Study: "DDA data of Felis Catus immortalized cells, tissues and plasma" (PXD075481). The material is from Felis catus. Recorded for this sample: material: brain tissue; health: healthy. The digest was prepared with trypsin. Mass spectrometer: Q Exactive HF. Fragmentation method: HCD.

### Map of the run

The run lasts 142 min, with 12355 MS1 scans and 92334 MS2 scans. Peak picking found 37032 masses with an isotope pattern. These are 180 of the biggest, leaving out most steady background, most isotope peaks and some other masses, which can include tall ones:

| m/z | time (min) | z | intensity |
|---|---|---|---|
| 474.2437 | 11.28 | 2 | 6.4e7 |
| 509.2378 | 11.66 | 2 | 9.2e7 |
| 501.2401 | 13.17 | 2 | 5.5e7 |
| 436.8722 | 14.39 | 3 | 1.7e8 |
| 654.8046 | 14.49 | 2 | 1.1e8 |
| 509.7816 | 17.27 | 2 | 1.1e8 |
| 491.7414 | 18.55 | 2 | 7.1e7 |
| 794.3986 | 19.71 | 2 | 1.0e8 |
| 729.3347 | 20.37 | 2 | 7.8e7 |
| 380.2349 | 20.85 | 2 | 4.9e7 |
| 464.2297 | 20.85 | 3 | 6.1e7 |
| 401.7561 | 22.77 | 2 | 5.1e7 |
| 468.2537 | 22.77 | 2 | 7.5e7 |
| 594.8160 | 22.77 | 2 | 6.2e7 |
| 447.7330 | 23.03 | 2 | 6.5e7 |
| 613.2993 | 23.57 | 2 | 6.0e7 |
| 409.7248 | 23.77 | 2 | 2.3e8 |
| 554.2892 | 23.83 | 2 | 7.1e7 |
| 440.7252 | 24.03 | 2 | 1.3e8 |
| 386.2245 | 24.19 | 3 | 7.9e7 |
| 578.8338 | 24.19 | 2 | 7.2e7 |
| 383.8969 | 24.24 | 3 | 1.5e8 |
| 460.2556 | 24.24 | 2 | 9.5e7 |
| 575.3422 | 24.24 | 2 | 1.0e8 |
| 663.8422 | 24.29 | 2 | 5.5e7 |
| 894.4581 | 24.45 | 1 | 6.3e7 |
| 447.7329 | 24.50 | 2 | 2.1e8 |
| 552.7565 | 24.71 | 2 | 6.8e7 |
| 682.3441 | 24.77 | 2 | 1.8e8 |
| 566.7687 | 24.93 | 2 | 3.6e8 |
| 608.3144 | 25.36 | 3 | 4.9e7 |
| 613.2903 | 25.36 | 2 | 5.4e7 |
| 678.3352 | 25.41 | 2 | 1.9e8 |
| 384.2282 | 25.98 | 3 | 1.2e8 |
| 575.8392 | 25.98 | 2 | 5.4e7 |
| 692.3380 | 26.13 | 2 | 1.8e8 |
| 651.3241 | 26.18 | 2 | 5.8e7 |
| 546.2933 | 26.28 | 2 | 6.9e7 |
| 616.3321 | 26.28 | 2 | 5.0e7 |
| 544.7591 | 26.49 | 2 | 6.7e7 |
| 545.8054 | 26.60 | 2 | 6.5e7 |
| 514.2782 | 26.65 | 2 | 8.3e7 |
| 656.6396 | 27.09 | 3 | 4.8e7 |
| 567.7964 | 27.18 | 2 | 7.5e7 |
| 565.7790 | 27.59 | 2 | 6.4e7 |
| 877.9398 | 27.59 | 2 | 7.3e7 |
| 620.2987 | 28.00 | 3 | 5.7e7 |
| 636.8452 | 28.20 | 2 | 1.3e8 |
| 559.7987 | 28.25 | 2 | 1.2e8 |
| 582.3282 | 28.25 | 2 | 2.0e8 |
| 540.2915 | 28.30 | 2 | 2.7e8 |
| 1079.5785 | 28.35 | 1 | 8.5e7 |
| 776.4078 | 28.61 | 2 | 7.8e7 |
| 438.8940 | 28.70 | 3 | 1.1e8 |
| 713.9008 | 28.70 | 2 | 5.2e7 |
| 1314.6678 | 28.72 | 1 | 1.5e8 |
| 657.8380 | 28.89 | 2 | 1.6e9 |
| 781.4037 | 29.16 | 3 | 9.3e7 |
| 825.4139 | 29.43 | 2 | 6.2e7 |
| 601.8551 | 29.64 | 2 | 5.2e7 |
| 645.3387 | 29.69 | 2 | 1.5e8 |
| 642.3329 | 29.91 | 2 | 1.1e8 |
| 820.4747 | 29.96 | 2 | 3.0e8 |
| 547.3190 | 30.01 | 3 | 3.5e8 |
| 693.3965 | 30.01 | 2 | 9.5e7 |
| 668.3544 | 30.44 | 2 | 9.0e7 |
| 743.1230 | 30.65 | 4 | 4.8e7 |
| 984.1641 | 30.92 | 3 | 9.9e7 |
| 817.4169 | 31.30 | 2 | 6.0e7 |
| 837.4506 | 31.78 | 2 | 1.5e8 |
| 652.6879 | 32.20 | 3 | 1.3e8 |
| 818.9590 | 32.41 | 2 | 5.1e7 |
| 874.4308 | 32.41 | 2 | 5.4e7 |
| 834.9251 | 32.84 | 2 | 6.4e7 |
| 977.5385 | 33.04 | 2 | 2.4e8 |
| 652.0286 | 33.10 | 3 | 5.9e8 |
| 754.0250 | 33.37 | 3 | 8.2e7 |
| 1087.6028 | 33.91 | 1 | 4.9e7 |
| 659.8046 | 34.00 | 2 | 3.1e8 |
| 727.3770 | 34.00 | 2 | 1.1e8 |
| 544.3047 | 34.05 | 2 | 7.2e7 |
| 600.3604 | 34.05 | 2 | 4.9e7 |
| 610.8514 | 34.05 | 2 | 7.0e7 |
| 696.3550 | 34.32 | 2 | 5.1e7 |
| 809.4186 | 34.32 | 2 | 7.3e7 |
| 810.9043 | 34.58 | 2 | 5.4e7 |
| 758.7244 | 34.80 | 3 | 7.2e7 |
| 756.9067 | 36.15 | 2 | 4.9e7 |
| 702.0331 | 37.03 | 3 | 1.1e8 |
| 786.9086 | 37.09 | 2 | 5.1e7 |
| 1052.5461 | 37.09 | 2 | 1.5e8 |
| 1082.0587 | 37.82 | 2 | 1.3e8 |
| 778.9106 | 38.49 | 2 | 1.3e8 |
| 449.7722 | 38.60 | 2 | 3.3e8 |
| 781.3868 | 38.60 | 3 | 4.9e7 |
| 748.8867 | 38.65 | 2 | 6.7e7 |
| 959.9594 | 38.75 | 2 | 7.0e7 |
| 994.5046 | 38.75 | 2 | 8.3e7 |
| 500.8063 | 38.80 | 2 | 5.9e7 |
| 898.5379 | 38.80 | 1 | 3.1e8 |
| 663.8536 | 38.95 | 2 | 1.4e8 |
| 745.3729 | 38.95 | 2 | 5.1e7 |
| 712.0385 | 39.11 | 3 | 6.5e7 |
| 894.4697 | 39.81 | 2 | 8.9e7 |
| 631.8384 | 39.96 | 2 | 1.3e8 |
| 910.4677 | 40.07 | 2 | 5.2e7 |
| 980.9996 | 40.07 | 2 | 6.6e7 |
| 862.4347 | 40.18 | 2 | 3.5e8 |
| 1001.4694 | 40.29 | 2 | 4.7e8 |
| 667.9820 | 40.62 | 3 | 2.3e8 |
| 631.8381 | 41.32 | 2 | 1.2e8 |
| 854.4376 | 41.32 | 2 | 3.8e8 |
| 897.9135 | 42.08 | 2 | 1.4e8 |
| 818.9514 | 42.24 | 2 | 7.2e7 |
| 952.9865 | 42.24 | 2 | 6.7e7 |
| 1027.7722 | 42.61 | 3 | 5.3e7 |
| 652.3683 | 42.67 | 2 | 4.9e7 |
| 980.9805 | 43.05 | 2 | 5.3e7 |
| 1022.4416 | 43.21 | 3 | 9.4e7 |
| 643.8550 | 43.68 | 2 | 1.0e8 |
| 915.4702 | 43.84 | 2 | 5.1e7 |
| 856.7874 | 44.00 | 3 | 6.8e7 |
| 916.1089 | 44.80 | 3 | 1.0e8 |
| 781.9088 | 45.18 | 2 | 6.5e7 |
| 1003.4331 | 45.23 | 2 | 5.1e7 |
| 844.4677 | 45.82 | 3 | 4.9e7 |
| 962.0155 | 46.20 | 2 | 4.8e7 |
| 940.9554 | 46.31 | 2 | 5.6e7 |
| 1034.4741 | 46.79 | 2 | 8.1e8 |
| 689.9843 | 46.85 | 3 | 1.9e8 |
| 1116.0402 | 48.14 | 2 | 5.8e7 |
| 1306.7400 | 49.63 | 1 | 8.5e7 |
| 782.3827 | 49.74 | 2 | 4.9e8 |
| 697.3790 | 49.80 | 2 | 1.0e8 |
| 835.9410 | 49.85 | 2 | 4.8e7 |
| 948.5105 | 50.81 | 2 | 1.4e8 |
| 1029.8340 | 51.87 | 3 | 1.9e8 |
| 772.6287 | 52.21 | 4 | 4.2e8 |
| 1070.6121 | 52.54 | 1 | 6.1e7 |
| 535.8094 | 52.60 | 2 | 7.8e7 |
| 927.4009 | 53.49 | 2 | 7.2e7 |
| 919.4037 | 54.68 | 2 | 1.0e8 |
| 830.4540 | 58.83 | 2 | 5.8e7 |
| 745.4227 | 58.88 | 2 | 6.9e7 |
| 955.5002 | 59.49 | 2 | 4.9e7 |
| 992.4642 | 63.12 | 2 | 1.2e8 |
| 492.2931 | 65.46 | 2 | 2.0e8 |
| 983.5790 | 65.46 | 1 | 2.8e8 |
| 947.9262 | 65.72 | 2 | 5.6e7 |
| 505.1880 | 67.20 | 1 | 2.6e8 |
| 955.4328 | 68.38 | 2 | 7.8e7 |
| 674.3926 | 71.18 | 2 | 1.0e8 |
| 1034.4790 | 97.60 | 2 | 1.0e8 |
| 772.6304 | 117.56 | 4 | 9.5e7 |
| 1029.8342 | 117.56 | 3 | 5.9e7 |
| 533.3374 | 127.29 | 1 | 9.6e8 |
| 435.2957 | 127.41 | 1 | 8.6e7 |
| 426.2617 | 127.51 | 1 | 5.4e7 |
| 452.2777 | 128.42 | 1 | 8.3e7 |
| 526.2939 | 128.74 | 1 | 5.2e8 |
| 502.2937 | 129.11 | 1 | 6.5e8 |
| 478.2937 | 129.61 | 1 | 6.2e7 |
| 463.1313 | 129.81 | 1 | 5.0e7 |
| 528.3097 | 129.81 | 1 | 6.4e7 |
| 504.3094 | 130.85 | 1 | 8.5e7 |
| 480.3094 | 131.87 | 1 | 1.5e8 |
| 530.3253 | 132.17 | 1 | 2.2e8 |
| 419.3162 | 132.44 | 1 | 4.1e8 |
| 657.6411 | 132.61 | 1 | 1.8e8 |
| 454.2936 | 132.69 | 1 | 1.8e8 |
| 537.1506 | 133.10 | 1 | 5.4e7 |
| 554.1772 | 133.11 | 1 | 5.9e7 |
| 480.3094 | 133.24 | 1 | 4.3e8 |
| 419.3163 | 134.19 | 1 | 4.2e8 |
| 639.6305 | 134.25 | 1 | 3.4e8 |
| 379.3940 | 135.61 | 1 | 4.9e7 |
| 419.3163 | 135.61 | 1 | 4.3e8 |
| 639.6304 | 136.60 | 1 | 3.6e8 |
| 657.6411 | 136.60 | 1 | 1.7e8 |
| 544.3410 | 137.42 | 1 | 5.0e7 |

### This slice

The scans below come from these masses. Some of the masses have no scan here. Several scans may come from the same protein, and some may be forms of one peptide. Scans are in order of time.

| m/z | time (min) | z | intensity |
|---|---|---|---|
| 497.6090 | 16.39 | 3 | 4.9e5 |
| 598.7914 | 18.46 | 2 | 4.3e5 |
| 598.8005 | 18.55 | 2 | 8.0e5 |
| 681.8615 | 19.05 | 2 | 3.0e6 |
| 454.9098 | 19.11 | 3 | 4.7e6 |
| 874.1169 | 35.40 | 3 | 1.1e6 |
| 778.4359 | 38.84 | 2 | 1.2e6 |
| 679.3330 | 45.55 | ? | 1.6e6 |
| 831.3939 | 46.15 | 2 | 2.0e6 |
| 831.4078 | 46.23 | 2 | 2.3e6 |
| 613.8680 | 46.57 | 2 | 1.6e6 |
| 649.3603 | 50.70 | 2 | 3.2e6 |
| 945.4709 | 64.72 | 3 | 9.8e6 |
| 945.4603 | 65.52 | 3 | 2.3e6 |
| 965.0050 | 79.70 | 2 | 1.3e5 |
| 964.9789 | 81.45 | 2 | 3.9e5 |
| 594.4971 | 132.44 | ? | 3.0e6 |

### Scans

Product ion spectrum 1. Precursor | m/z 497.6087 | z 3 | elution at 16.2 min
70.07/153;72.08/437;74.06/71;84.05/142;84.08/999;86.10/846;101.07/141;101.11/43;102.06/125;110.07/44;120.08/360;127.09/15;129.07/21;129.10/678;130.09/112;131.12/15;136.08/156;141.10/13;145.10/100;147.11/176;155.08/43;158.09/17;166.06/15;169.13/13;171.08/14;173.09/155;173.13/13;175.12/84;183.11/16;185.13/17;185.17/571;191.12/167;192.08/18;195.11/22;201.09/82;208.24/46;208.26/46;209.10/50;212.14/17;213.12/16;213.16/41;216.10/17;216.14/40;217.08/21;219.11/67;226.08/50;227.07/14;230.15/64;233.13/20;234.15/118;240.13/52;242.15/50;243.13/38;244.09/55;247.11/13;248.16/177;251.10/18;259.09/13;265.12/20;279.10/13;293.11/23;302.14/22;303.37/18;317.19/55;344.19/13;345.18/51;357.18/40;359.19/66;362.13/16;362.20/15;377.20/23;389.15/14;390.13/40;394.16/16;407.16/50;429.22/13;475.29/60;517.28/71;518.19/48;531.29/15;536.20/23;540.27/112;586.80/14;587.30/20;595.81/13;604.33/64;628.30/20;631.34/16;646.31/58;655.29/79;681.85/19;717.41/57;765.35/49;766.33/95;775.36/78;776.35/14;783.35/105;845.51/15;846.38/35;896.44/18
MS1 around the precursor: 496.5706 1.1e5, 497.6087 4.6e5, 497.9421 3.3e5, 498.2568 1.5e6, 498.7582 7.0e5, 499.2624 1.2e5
Labelled peaks:
y1 +K	147.11
y1 2+	74.06
y2 +S	234.15
y3 +Q	362.20
y4 +L	475.29
y5 +E	604.33
y6 +L	717.41
y7 +K	845.51
y9 2+ +SE	531.29
y10 2+ +E	595.81
y11 2+ +A	631.34
y12 2+ +T	681.85
b2 +KT	230.15
b6	646.31
y1-H2O	129.10
y1-NH3	130.09
y2-H2O	216.14
y3-H2O	344.19
y3-NH3	345.18
y3-NH3 2+	173.09
y5-NH3	587.30
y10-H2O 2+	586.80
b2-H2O	212.14
b2-NH3	213.12
b6-H2O	628.30
a1	101.11
internal TAE	302.14
imm. E-H2O	84.05
imm. K-NH3	84.08
imm. L/I	86.10
imm. Q	101.07
imm. E	102.06
Call: KTAESEKLELQSK (confident, 99%)

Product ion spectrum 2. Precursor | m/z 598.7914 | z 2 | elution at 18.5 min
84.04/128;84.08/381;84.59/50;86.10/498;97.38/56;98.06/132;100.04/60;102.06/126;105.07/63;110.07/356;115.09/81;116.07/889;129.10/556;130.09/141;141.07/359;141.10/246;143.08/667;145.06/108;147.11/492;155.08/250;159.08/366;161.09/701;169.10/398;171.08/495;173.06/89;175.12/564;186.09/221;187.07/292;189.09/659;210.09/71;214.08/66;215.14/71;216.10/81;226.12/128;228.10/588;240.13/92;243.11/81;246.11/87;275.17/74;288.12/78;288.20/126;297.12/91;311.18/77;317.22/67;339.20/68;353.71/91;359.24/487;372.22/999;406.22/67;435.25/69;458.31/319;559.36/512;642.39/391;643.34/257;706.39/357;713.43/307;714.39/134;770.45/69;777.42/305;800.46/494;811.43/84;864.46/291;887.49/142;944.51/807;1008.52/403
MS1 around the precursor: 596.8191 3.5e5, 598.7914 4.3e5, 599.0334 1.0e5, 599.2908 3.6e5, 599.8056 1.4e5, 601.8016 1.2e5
Labelled peaks:
y1 +R	175.12
y2 +L	288.20
y3 +A	359.24
y4 +V	458.31
y5 +T	559.36
y6 +M[Oxidation]	706.39
y7 +A	777.42
y8 +S	864.46
y10 +GS	1008.52
b2 +ST	189.09
b3 +G	246.11
y6-CH4SO	642.39
y7-CH4SO	713.43
y8-CH4SO	800.46
y10-CH4SO	944.51
b2-H2O	171.08
b3-H2O	228.10
a2	161.09
imm. L/I	86.10
Call: STGSSAM[Oxidation]TVALR (fairly confident, 90%)

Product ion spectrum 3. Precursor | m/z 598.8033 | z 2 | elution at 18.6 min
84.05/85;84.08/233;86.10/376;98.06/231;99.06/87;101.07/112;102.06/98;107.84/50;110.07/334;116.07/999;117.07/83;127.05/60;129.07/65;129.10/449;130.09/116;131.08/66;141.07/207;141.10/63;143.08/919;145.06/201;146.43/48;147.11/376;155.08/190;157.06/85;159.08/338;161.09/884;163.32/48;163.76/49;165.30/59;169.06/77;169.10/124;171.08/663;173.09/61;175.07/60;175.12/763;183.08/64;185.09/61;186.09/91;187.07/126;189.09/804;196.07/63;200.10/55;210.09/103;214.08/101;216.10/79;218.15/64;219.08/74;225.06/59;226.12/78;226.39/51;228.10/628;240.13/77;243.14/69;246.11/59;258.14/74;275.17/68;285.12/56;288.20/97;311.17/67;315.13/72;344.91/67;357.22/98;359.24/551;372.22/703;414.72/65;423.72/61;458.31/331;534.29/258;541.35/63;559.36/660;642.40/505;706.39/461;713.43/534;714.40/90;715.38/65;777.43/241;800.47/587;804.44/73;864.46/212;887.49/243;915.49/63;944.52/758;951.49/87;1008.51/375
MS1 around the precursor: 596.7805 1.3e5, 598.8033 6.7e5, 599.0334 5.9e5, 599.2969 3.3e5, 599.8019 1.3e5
Same precursor as scan 2 and at about the same time. The peaks in common include that scan's y2, y3, y4, y5, y6, y7, y8 and y10.
Labelled peaks:
y1 +R	175.12
y2 +L	288.20
y3 +A	359.24
y4 +V	458.31
y5 +T	559.36
y6 +M[Oxidation]	706.39
y7 +A	777.43
y8 +S	864.46
y9 +S	951.49
y10 +G	1008.51
b2 +ST	189.09
b3 +G	246.11
y5-H2O	541.35
y6-CH4SO	642.40
y7-CH4SO	713.43
y10-CH4SO	944.52
b2-H2O	171.08
b3-H2O	228.10
b4-H2O	315.13
a2	161.09
imm. L/I	86.10
Call: STGSSAM[Oxidation]TVALR (confident, 99%)

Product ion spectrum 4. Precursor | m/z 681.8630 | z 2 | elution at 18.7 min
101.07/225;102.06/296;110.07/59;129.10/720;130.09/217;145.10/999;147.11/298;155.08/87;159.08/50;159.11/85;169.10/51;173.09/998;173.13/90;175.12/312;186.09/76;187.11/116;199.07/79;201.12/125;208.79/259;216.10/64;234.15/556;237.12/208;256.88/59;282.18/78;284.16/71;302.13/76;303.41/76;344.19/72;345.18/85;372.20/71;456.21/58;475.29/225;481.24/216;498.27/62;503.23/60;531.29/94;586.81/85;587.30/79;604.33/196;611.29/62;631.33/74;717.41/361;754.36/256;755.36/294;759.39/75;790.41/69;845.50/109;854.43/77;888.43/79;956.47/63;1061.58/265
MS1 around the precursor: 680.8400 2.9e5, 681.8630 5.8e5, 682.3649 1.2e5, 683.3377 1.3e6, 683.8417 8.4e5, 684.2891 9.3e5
Relative to scan 1, this peptide measures about 128.09 Da lighter. Shared peaks include that scan's y1, y2, y4, y5, y6, y7, y9 2+ and y11 2+.
Labelled peaks:
y1 +K	147.11
y2 +S	234.15
y4 +LQ	475.29
y5 +E	604.33
y6 +L	717.41
y7 +K	845.50
y9 +SE	1061.58
y9 2+	531.29
y11 2+ +AE	631.33
b2 +TA	173.09
b3 +E	302.13
b7	759.39
b8 +E	888.43
y1-H2O	129.10
y1-NH3	130.09
y3-H2O	344.19
y3-NH3	345.18
y5-NH3	587.30
y10-H2O 2+	586.81
b2-H2O	155.08
a2	145.10
internal QS	216.10
imm. Q	101.07
imm. E	102.06
Call: TAESEKLELQSK (confident, 99%)

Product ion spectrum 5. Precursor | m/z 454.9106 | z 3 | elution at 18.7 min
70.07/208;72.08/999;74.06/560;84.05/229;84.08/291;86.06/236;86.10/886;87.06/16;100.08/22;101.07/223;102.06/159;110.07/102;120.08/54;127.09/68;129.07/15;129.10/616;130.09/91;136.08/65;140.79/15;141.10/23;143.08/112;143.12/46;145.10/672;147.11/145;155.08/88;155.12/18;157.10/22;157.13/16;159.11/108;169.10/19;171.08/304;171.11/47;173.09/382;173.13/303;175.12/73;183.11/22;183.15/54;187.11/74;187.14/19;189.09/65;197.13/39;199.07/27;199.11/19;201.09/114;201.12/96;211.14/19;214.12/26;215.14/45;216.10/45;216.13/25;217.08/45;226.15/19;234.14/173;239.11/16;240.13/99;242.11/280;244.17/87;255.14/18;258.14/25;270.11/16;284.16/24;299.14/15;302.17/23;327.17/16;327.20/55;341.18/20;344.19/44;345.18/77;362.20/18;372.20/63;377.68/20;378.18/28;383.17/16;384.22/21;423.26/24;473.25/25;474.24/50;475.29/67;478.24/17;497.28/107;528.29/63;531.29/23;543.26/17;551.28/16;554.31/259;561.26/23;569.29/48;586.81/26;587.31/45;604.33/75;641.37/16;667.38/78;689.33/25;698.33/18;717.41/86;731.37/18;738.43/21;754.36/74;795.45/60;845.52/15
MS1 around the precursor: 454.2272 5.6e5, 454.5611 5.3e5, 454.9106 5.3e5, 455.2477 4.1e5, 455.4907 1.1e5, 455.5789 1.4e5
The same neutral mass as scan 4, in a different charge state and at about the same time. The peaks in common include scan 4's b2, y1, y2, y4, y5, y6, y7 and y9 2+.
Labelled peaks:
y1 +K	147.11
y1 2+	74.06
y2 +S	234.14
y3 +Q	362.20
y4 +L	475.29
y5 +E	604.33
y6 +L	717.41
y7 +K	845.52
y7 2+	423.26
y9 2+ +SE	531.29
b2 +TA	173.09
y1-H2O	129.10
y1-NH3	130.09
y2-H2O	216.13
y3-H2O	344.19
y3-NH3	345.18
y10-H2O 2+	586.81
b2-H2O	155.08
a2	145.10
imm. E-H2O	84.05
imm. K-NH3	84.08
imm. L/I	86.10
imm. Q	101.07
imm. E	102.06
Call: TAESEKLELQSK (confident, 99%)

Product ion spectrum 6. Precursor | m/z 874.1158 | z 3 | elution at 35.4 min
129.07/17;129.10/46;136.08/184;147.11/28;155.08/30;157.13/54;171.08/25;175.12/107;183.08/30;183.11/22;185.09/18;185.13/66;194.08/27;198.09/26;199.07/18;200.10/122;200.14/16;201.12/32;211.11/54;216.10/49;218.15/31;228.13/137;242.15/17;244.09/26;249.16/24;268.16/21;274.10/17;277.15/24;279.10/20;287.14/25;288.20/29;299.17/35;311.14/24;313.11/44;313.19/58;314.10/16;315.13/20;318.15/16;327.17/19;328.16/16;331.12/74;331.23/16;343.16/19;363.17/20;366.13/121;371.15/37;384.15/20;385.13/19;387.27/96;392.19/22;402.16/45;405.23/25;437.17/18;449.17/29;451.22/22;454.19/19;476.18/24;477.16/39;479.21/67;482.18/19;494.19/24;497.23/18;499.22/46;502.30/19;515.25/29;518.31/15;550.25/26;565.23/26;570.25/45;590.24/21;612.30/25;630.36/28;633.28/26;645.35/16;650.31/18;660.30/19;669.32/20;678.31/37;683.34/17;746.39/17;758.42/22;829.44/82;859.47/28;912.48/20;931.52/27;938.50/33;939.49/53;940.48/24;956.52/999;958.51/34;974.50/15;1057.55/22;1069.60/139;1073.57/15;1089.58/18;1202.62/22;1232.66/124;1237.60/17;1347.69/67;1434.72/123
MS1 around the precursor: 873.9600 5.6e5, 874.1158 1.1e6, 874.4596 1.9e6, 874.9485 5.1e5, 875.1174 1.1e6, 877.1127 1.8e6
Labelled peaks:
y1 +K	147.11
y2 +A	218.15
y3 +I	331.23
y8	829.44
y10 +VE	1057.55
b2 +VQ	228.13
b3 +A	299.17
y1-H2O	129.10
y2-NH3	201.12
y9-H2O	940.48
y18-H2O 2+	958.51
b2-NH3	211.11
b10-H2O	1089.58
a2	200.14
imm. Y	136.08
Call: VQAQYPGIHINNEVVEPSGEQIAK (fairly confident, 90%)

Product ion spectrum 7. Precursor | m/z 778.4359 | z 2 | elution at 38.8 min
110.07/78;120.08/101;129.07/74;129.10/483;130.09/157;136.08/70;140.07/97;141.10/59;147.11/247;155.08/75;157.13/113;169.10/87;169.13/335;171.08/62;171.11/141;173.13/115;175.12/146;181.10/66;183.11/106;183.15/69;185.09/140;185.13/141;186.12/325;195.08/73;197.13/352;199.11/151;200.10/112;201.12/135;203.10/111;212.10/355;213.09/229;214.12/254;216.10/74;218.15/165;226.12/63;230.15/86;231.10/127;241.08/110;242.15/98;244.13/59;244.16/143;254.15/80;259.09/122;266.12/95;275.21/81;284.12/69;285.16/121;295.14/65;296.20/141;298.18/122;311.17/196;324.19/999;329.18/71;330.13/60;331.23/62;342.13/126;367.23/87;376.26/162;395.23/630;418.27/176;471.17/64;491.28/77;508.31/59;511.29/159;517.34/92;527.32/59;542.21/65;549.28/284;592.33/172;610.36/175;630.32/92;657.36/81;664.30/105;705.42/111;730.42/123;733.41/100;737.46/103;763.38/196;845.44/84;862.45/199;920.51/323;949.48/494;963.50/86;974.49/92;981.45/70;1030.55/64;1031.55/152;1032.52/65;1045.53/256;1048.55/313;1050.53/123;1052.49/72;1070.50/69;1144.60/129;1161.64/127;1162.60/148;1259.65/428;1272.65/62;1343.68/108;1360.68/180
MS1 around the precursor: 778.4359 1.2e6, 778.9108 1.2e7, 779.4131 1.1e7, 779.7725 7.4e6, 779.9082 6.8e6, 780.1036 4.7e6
Labelled peaks:
y1 +K	147.11
y2 +K	275.21
y3 +T	376.26
y4 +D	491.28
y5 +T	592.33
y6 +L	705.42
y8 +SQ	920.51
y9 +Q	1048.55
y10 +L	1161.64
b3 +[Gln->pyro-Glu]-QVL	324.19
b4 +A	395.23
b5 +L	508.31
y1-H2O	129.10
y1-NH3	130.09
y9-H2O	1030.55
y9-NH3	1031.55
y10-NH3	1144.60
b11-H2O	1162.60
a2	183.11
a3	296.20
a4	367.23
internal LQS-H2O	311.17
internal LQS	329.18
Call: [Gln->pyro-Glu]-QVLALQSQLTDTKK (confident, 99%)
Probably mixed in: ETEEAPVKDAVLSTETDVSLAK/3 at m/z 778.06, with y2 218.15, b2 231.10, y3 331.23, y4 418.27, y5 517.34, y7 733.41, y8 862.45, y9 963.50, y10 1050.53, b10 1070.50

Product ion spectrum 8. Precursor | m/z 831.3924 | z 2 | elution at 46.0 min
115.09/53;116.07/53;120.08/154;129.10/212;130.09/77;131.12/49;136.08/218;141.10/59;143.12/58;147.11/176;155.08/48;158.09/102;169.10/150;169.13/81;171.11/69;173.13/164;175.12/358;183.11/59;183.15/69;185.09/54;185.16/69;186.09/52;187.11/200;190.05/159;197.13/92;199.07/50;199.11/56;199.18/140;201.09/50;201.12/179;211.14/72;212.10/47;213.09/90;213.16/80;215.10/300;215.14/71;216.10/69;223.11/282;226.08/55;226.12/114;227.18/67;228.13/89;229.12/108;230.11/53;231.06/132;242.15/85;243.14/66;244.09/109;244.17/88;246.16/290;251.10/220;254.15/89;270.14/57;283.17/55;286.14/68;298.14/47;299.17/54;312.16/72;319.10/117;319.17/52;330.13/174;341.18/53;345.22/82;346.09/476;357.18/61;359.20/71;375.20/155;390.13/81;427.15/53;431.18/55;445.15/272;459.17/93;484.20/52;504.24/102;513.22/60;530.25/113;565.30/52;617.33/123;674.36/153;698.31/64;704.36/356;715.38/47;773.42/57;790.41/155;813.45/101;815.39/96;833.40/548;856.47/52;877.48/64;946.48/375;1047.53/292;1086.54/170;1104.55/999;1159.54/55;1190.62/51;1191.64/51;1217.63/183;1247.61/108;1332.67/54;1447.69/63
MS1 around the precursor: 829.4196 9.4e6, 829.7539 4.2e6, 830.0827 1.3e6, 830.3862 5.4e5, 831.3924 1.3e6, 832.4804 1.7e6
Labelled peaks:
y1 +R	175.12
y2 +A	246.16
y3 +E	375.20
y4 +E	504.24
y5 +L	617.33
y6 +S	704.36
y7 +E	833.40
y8 +I	946.48
y9 +T	1047.53
y10 +G	1104.55
y11 +L	1217.63
y12 +D	1332.67
y13 +D	1447.69
b2 +VD	215.10
b3 +D	330.13
b4 +D	445.15
y1-NH3	158.09
y7-H2O	815.39
y10-H2O	1086.54
b4-H2O	427.15
b7-H2O	698.31
a2	187.11
internal LG-CO	143.12
internal LG	171.11
internal SL-CO	173.13
internal SL-H2O	183.11
internal TI-H2O	197.13
internal EA	201.09
internal SL	201.12
internal TI	215.14
internal DL	229.12
internal DD	231.06
internal IE	243.14
internal DLG	286.14
internal DDD	346.09
internal DDDL	459.17
Call: VDDDLGTIESLEEAR (confident, 99%)

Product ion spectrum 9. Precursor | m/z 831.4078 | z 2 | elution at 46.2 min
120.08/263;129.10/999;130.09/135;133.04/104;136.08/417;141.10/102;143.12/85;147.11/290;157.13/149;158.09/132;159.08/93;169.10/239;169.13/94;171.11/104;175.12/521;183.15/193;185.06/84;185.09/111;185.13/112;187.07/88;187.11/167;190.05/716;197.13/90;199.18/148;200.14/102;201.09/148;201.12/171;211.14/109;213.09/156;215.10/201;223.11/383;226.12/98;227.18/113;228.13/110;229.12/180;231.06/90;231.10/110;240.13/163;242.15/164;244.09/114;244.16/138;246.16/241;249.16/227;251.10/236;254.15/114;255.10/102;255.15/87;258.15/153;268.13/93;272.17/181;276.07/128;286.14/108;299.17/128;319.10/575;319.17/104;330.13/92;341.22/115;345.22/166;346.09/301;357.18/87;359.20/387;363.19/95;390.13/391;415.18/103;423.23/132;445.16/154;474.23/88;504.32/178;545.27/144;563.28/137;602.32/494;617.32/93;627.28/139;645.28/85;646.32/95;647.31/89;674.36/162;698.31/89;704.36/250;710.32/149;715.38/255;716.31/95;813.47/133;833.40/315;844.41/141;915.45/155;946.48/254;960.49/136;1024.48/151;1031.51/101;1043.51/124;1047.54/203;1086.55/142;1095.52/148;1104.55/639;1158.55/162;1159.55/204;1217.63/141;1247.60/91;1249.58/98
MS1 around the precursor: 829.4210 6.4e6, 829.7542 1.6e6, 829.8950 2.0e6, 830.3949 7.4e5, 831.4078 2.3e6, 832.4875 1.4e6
Same precursor as scan 8 and at about the same time. The peaks in common include that scan's y2, y5, y6, y7, y8, y9, y10 and y11.
Labelled peaks:
y1 +R	175.12
y2 +A	246.16
y5 +LEE	617.32
y6 +S	704.36
y7 +E	833.40
y8 +I	946.48
y9 +T	1047.54
y10 +G	1104.55
y11 +L	1217.63
b2 +VD	215.10
b3 +D	330.13
b4 +D	445.16
b7 +LGT	716.31
b11	1158.55
y1-NH3	158.09
y10-H2O	1086.55
a2	187.11
internal DLG	286.14
internal DDD	346.09
b11 iso1	1159.55
Call: VDDDLGTIESLEEAR (confident, 99%)

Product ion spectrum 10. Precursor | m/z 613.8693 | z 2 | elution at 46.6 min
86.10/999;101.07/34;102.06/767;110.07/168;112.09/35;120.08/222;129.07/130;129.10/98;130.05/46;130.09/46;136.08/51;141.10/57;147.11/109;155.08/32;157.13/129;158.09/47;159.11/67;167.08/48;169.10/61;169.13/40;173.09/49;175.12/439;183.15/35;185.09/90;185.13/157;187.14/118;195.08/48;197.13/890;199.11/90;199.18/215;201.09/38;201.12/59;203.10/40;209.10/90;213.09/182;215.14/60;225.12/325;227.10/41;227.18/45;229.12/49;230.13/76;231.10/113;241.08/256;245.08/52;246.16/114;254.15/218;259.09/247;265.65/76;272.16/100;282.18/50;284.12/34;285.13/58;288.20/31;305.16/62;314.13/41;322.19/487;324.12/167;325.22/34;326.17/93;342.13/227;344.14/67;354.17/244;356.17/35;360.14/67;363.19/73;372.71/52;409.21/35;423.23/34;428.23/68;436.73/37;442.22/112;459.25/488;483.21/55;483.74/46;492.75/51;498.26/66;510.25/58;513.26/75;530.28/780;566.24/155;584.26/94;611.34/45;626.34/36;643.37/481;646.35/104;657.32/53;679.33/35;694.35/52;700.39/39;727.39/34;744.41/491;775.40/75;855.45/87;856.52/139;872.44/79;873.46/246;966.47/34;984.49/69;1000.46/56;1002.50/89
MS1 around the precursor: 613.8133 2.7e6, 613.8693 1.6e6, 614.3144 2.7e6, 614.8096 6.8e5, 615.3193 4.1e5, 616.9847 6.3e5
Labelled peaks:
y1 +K	147.11
y8	856.52
b2 +IA	185.13
b3 +S	272.16
y1-H2O	129.10
y1-NH3	130.09
b3-H2O	254.15
a2	157.13
imm. L/I	86.10
Call: IASVPALTDLVK (fairly confident, 85%) or none of these (doubtful, 15%)

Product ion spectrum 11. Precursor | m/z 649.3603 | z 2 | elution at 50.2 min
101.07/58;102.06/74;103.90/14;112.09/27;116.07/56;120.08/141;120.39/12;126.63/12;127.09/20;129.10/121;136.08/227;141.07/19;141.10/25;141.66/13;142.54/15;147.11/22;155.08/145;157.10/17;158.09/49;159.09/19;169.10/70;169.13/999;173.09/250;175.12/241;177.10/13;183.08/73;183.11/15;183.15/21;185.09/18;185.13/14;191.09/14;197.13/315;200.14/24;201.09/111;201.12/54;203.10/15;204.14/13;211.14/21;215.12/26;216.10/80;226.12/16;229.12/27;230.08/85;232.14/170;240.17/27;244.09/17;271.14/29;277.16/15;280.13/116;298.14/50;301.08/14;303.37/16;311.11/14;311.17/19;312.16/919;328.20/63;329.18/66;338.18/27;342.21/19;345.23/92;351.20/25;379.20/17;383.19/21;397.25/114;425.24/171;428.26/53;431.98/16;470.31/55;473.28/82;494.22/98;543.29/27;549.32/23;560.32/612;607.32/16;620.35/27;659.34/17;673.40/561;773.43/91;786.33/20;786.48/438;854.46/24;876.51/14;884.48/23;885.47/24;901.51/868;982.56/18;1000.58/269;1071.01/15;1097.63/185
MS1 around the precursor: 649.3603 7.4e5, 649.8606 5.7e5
Labelled peaks:
y1 +R	175.12
y2 +G	232.14
y3 +I	345.23
y4 +Q	473.28
y5 +S	560.32
y6 +L	673.40
y7 +L	786.48
y8 +D	901.51
y9 +V	1000.58
y10 +P	1097.63
y10 2+	549.32
b2 +EA	201.09
b3 +P	298.14
y1-NH3	158.09
y2-NH3	215.12
y3-NH3	328.20
y5-NH3	543.29
y8-NH3	884.48
b2-H2O	183.08
b3-H2O	280.13
b4-H2O	379.20
b5-H2O	494.22
a1	102.06
a2	173.09
internal AP-CO	141.10
internal AP	169.10
internal PV-CO	169.13
internal LS-H2O	183.11
internal PV	197.13
internal LS	201.12
internal SQ	216.10
internal DL	229.12
internal LSQ-H2O	311.17
internal PVD	312.16
internal LSQ	329.18
internal DLL	342.21
internal APVD	383.19
internal PVDL	425.24
imm. Q	101.07
imm. R-NH3	112.09
Call: EAPVDLLSQIGR (confident, 99%)

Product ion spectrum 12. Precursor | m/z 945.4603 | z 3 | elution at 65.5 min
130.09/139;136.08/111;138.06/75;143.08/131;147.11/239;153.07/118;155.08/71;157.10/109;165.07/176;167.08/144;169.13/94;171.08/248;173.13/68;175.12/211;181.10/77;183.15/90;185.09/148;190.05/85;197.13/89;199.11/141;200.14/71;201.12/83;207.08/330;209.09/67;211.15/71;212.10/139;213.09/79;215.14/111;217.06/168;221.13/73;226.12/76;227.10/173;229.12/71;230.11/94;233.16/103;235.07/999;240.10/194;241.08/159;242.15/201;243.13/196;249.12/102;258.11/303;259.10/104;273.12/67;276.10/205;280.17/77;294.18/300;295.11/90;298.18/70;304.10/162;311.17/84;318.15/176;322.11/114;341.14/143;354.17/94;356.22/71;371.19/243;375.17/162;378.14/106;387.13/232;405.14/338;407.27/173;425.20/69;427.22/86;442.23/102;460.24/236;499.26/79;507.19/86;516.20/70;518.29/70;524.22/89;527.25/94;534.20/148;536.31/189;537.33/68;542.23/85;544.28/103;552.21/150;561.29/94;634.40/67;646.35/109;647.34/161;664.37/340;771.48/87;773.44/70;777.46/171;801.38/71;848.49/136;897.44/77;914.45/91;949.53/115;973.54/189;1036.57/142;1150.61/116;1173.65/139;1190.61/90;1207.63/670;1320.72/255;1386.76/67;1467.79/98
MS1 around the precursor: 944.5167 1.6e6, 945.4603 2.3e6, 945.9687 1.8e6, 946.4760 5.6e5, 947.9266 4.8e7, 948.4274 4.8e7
Labelled peaks:
y1 +R	175.12
y6	771.48
y8 +SD	973.54
y10 +TV	1173.65
y13 +GGV	1386.76
b2 +[Acetyl]-SE	259.10
b4 +EQ	516.20
b2-H2O	241.08
Call: [Acetyl]-SEEQTGQSEGSSQAGGVTVSDIQELIR (fairly confident, 90%)

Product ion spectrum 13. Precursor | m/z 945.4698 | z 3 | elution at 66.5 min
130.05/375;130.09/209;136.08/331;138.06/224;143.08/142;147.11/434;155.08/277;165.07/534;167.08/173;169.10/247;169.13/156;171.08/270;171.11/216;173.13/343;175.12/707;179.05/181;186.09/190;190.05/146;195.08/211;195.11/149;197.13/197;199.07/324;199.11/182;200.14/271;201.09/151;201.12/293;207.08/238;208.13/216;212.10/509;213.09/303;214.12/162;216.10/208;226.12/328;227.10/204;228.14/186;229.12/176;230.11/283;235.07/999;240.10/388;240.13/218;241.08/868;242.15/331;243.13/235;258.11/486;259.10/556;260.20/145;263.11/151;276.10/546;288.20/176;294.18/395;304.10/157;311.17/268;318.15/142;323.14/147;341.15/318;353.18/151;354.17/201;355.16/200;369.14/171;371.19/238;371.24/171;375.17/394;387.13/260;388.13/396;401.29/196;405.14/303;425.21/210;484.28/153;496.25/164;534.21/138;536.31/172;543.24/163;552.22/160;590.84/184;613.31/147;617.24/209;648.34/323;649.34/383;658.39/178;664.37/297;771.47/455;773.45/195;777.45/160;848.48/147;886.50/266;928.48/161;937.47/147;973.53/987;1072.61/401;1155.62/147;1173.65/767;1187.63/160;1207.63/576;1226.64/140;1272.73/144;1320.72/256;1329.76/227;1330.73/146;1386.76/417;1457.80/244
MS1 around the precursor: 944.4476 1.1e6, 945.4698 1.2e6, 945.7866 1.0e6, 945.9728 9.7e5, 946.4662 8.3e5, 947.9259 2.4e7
The same precursor as scan 12. Shared peaks include scan 12's b2, y1, y6, y8, y10 and y13.
Labelled peaks:
y1 +R	175.12
y2 +I	288.20
y3 +L	401.29
y5 +QE	658.39
y6 +I	771.47
y7 +D	886.50
y8 +S	973.53
y9 +V	1072.61
y10 +T	1173.65
y11 +V	1272.73
y12 +G	1329.76
y13 +G	1386.76
y14 +A	1457.80
b1 +[Acetyl]-S	130.05
b2 +E	259.10
b3 +E	388.13
b5 +QT	617.24
b2-H2O	241.08
internal AGG	186.09
internal GGV	214.12
internal IQEL	484.28
Call: [Acetyl]-SEEQTGQSEGSSQAGGVTVSDIQELIR (fairly confident, 90%)

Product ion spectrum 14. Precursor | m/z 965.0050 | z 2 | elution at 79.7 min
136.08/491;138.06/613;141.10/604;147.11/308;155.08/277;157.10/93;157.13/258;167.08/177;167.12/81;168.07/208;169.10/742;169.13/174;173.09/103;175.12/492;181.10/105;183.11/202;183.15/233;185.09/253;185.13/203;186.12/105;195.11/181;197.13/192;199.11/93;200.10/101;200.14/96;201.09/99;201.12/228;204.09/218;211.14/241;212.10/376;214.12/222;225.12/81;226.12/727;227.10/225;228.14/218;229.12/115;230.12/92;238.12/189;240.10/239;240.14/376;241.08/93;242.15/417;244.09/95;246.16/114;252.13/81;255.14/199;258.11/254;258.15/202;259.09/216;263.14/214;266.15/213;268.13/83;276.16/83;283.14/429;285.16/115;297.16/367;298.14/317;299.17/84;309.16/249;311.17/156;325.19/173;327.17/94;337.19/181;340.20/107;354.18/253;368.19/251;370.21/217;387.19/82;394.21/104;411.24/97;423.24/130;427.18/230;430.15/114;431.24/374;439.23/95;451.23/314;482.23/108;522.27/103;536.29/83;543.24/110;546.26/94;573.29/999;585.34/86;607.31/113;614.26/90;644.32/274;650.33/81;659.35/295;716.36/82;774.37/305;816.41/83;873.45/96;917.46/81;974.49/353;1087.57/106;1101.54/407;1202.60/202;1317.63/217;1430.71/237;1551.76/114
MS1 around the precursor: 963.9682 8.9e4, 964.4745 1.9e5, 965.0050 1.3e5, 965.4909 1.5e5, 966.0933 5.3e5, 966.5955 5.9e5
Labelled peaks:
y1 +R	175.12
y3 +QQ	431.24
y4 +D	546.26
y5 +L	659.35
y6 +D	774.37
y7 +V	873.45
y8 +T	974.49
y9 +L	1087.57
y10 +D	1202.60
y11 +D	1317.63
y12 +L	1430.71
b2 +LQ	242.15
b3 +Q	370.21
b2-NH3	225.12
b4-NH3	482.23
Call: LQQELDDLTVDLDQQR (fairly confident, 90%)

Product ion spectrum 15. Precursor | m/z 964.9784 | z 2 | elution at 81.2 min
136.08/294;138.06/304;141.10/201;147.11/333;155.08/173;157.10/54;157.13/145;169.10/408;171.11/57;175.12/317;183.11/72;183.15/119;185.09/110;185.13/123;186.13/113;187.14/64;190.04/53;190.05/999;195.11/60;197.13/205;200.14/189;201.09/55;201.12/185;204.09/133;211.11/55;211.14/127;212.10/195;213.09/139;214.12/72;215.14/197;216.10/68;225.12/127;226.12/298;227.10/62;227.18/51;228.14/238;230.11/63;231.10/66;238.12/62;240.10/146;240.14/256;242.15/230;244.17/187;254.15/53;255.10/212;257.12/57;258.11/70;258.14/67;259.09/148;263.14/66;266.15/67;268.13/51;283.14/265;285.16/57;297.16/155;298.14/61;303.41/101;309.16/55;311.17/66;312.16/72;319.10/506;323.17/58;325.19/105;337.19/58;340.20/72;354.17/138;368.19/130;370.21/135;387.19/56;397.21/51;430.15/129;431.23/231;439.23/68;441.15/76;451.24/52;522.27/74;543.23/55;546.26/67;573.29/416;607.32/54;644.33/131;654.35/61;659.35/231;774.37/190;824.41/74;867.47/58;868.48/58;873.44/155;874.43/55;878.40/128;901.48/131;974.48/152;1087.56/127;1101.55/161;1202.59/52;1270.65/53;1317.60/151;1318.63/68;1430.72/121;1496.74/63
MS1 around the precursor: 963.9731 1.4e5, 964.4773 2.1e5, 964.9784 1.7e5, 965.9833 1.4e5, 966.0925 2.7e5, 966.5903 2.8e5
The same precursor as scan 14, but 2 min later. Recurring here: scan 14's y4, y5, y6, y7, y8, y9, y10 and y12.
Labelled peaks:
y1 +R	175.12
y3 +QQ	431.23
y4 +D	546.26
y5 +L	659.35
y6 +D	774.37
y7 +V	873.44
y8 +T	974.48
y9 +L	1087.56
y10 +D	1202.59
y11 +D	1317.60
y12 +L	1430.72
b2 +LQ	242.15
b3 +Q	370.21
b2-NH3	225.12
Call: LQQELDDLTVDLDQQR (confident, 99%)

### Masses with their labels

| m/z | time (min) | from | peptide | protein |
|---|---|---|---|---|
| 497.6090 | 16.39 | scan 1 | KTAESEKLELQSK | SLC43A1 |
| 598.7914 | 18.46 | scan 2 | STGSSAM[Oxidation]TVALR | SLC43A1 |
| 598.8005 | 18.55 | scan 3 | STGSSAM[Oxidation]TVALR | SLC43A1 |
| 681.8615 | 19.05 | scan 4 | TAESEKLELQSK | SLC43A1 |
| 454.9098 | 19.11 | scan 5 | TAESEKLELQSK | SLC43A1 |
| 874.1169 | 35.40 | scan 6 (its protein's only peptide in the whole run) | VQAQYPGIHINNEVVEPSGEQIAK | HNMT (rests on one peptide) |
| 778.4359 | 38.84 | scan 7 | [Gln->pyro-Glu]-QVLALQSQLTDTKK | MYH10 |
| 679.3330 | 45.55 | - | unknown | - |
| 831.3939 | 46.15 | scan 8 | VDDDLGTIESLEEAR | MYH10 |
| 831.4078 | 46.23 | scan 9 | VDDDLGTIESLEEAR | MYH10 |
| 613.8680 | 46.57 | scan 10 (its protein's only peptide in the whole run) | IASVPALTDLVK | SHANK2 (rests on one peptide) |
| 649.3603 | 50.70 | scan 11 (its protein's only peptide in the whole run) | EAPVDLLSQIGR | TMEM109 (rests on one peptide) |
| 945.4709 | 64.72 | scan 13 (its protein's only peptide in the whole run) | [Acetyl]-SEEQTGQSEGSSQAGGVTVSDIQELIR | 26S proteasome non-ATPase regulatory subunit 9 (A0ABI7Z3T4) (rests on one peptide) |
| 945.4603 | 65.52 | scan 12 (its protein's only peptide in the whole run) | [Acetyl]-SEEQTGQSEGSSQAGGVTVSDIQELIR | 26S proteasome non-ATPase regulatory subunit 9 (A0ABI7Z3T4) (rests on one peptide) |
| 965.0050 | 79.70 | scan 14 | LQQELDDLTVDLDQQR | MYH10 |
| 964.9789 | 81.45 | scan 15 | LQQELDDLTVDLDQQR | MYH10 |
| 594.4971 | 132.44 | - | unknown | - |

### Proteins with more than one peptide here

- Scans 1, 2, 3, 4 and 5: 3 peptides of Solute carrier family 43 member 3 (SLC43A1, A0ABI7Z743). These scans cover residues 345-357 and 461-472 of its 590 residues.
- Scans 7, 8, 9, 14 and 15: 3 peptides of Myosin heavy chain 10 (MYH10, A0ABI7Z1Y0). These scans cover residues 1386-1399, 1401-1415 and 1446-1461 of its 2026 residues.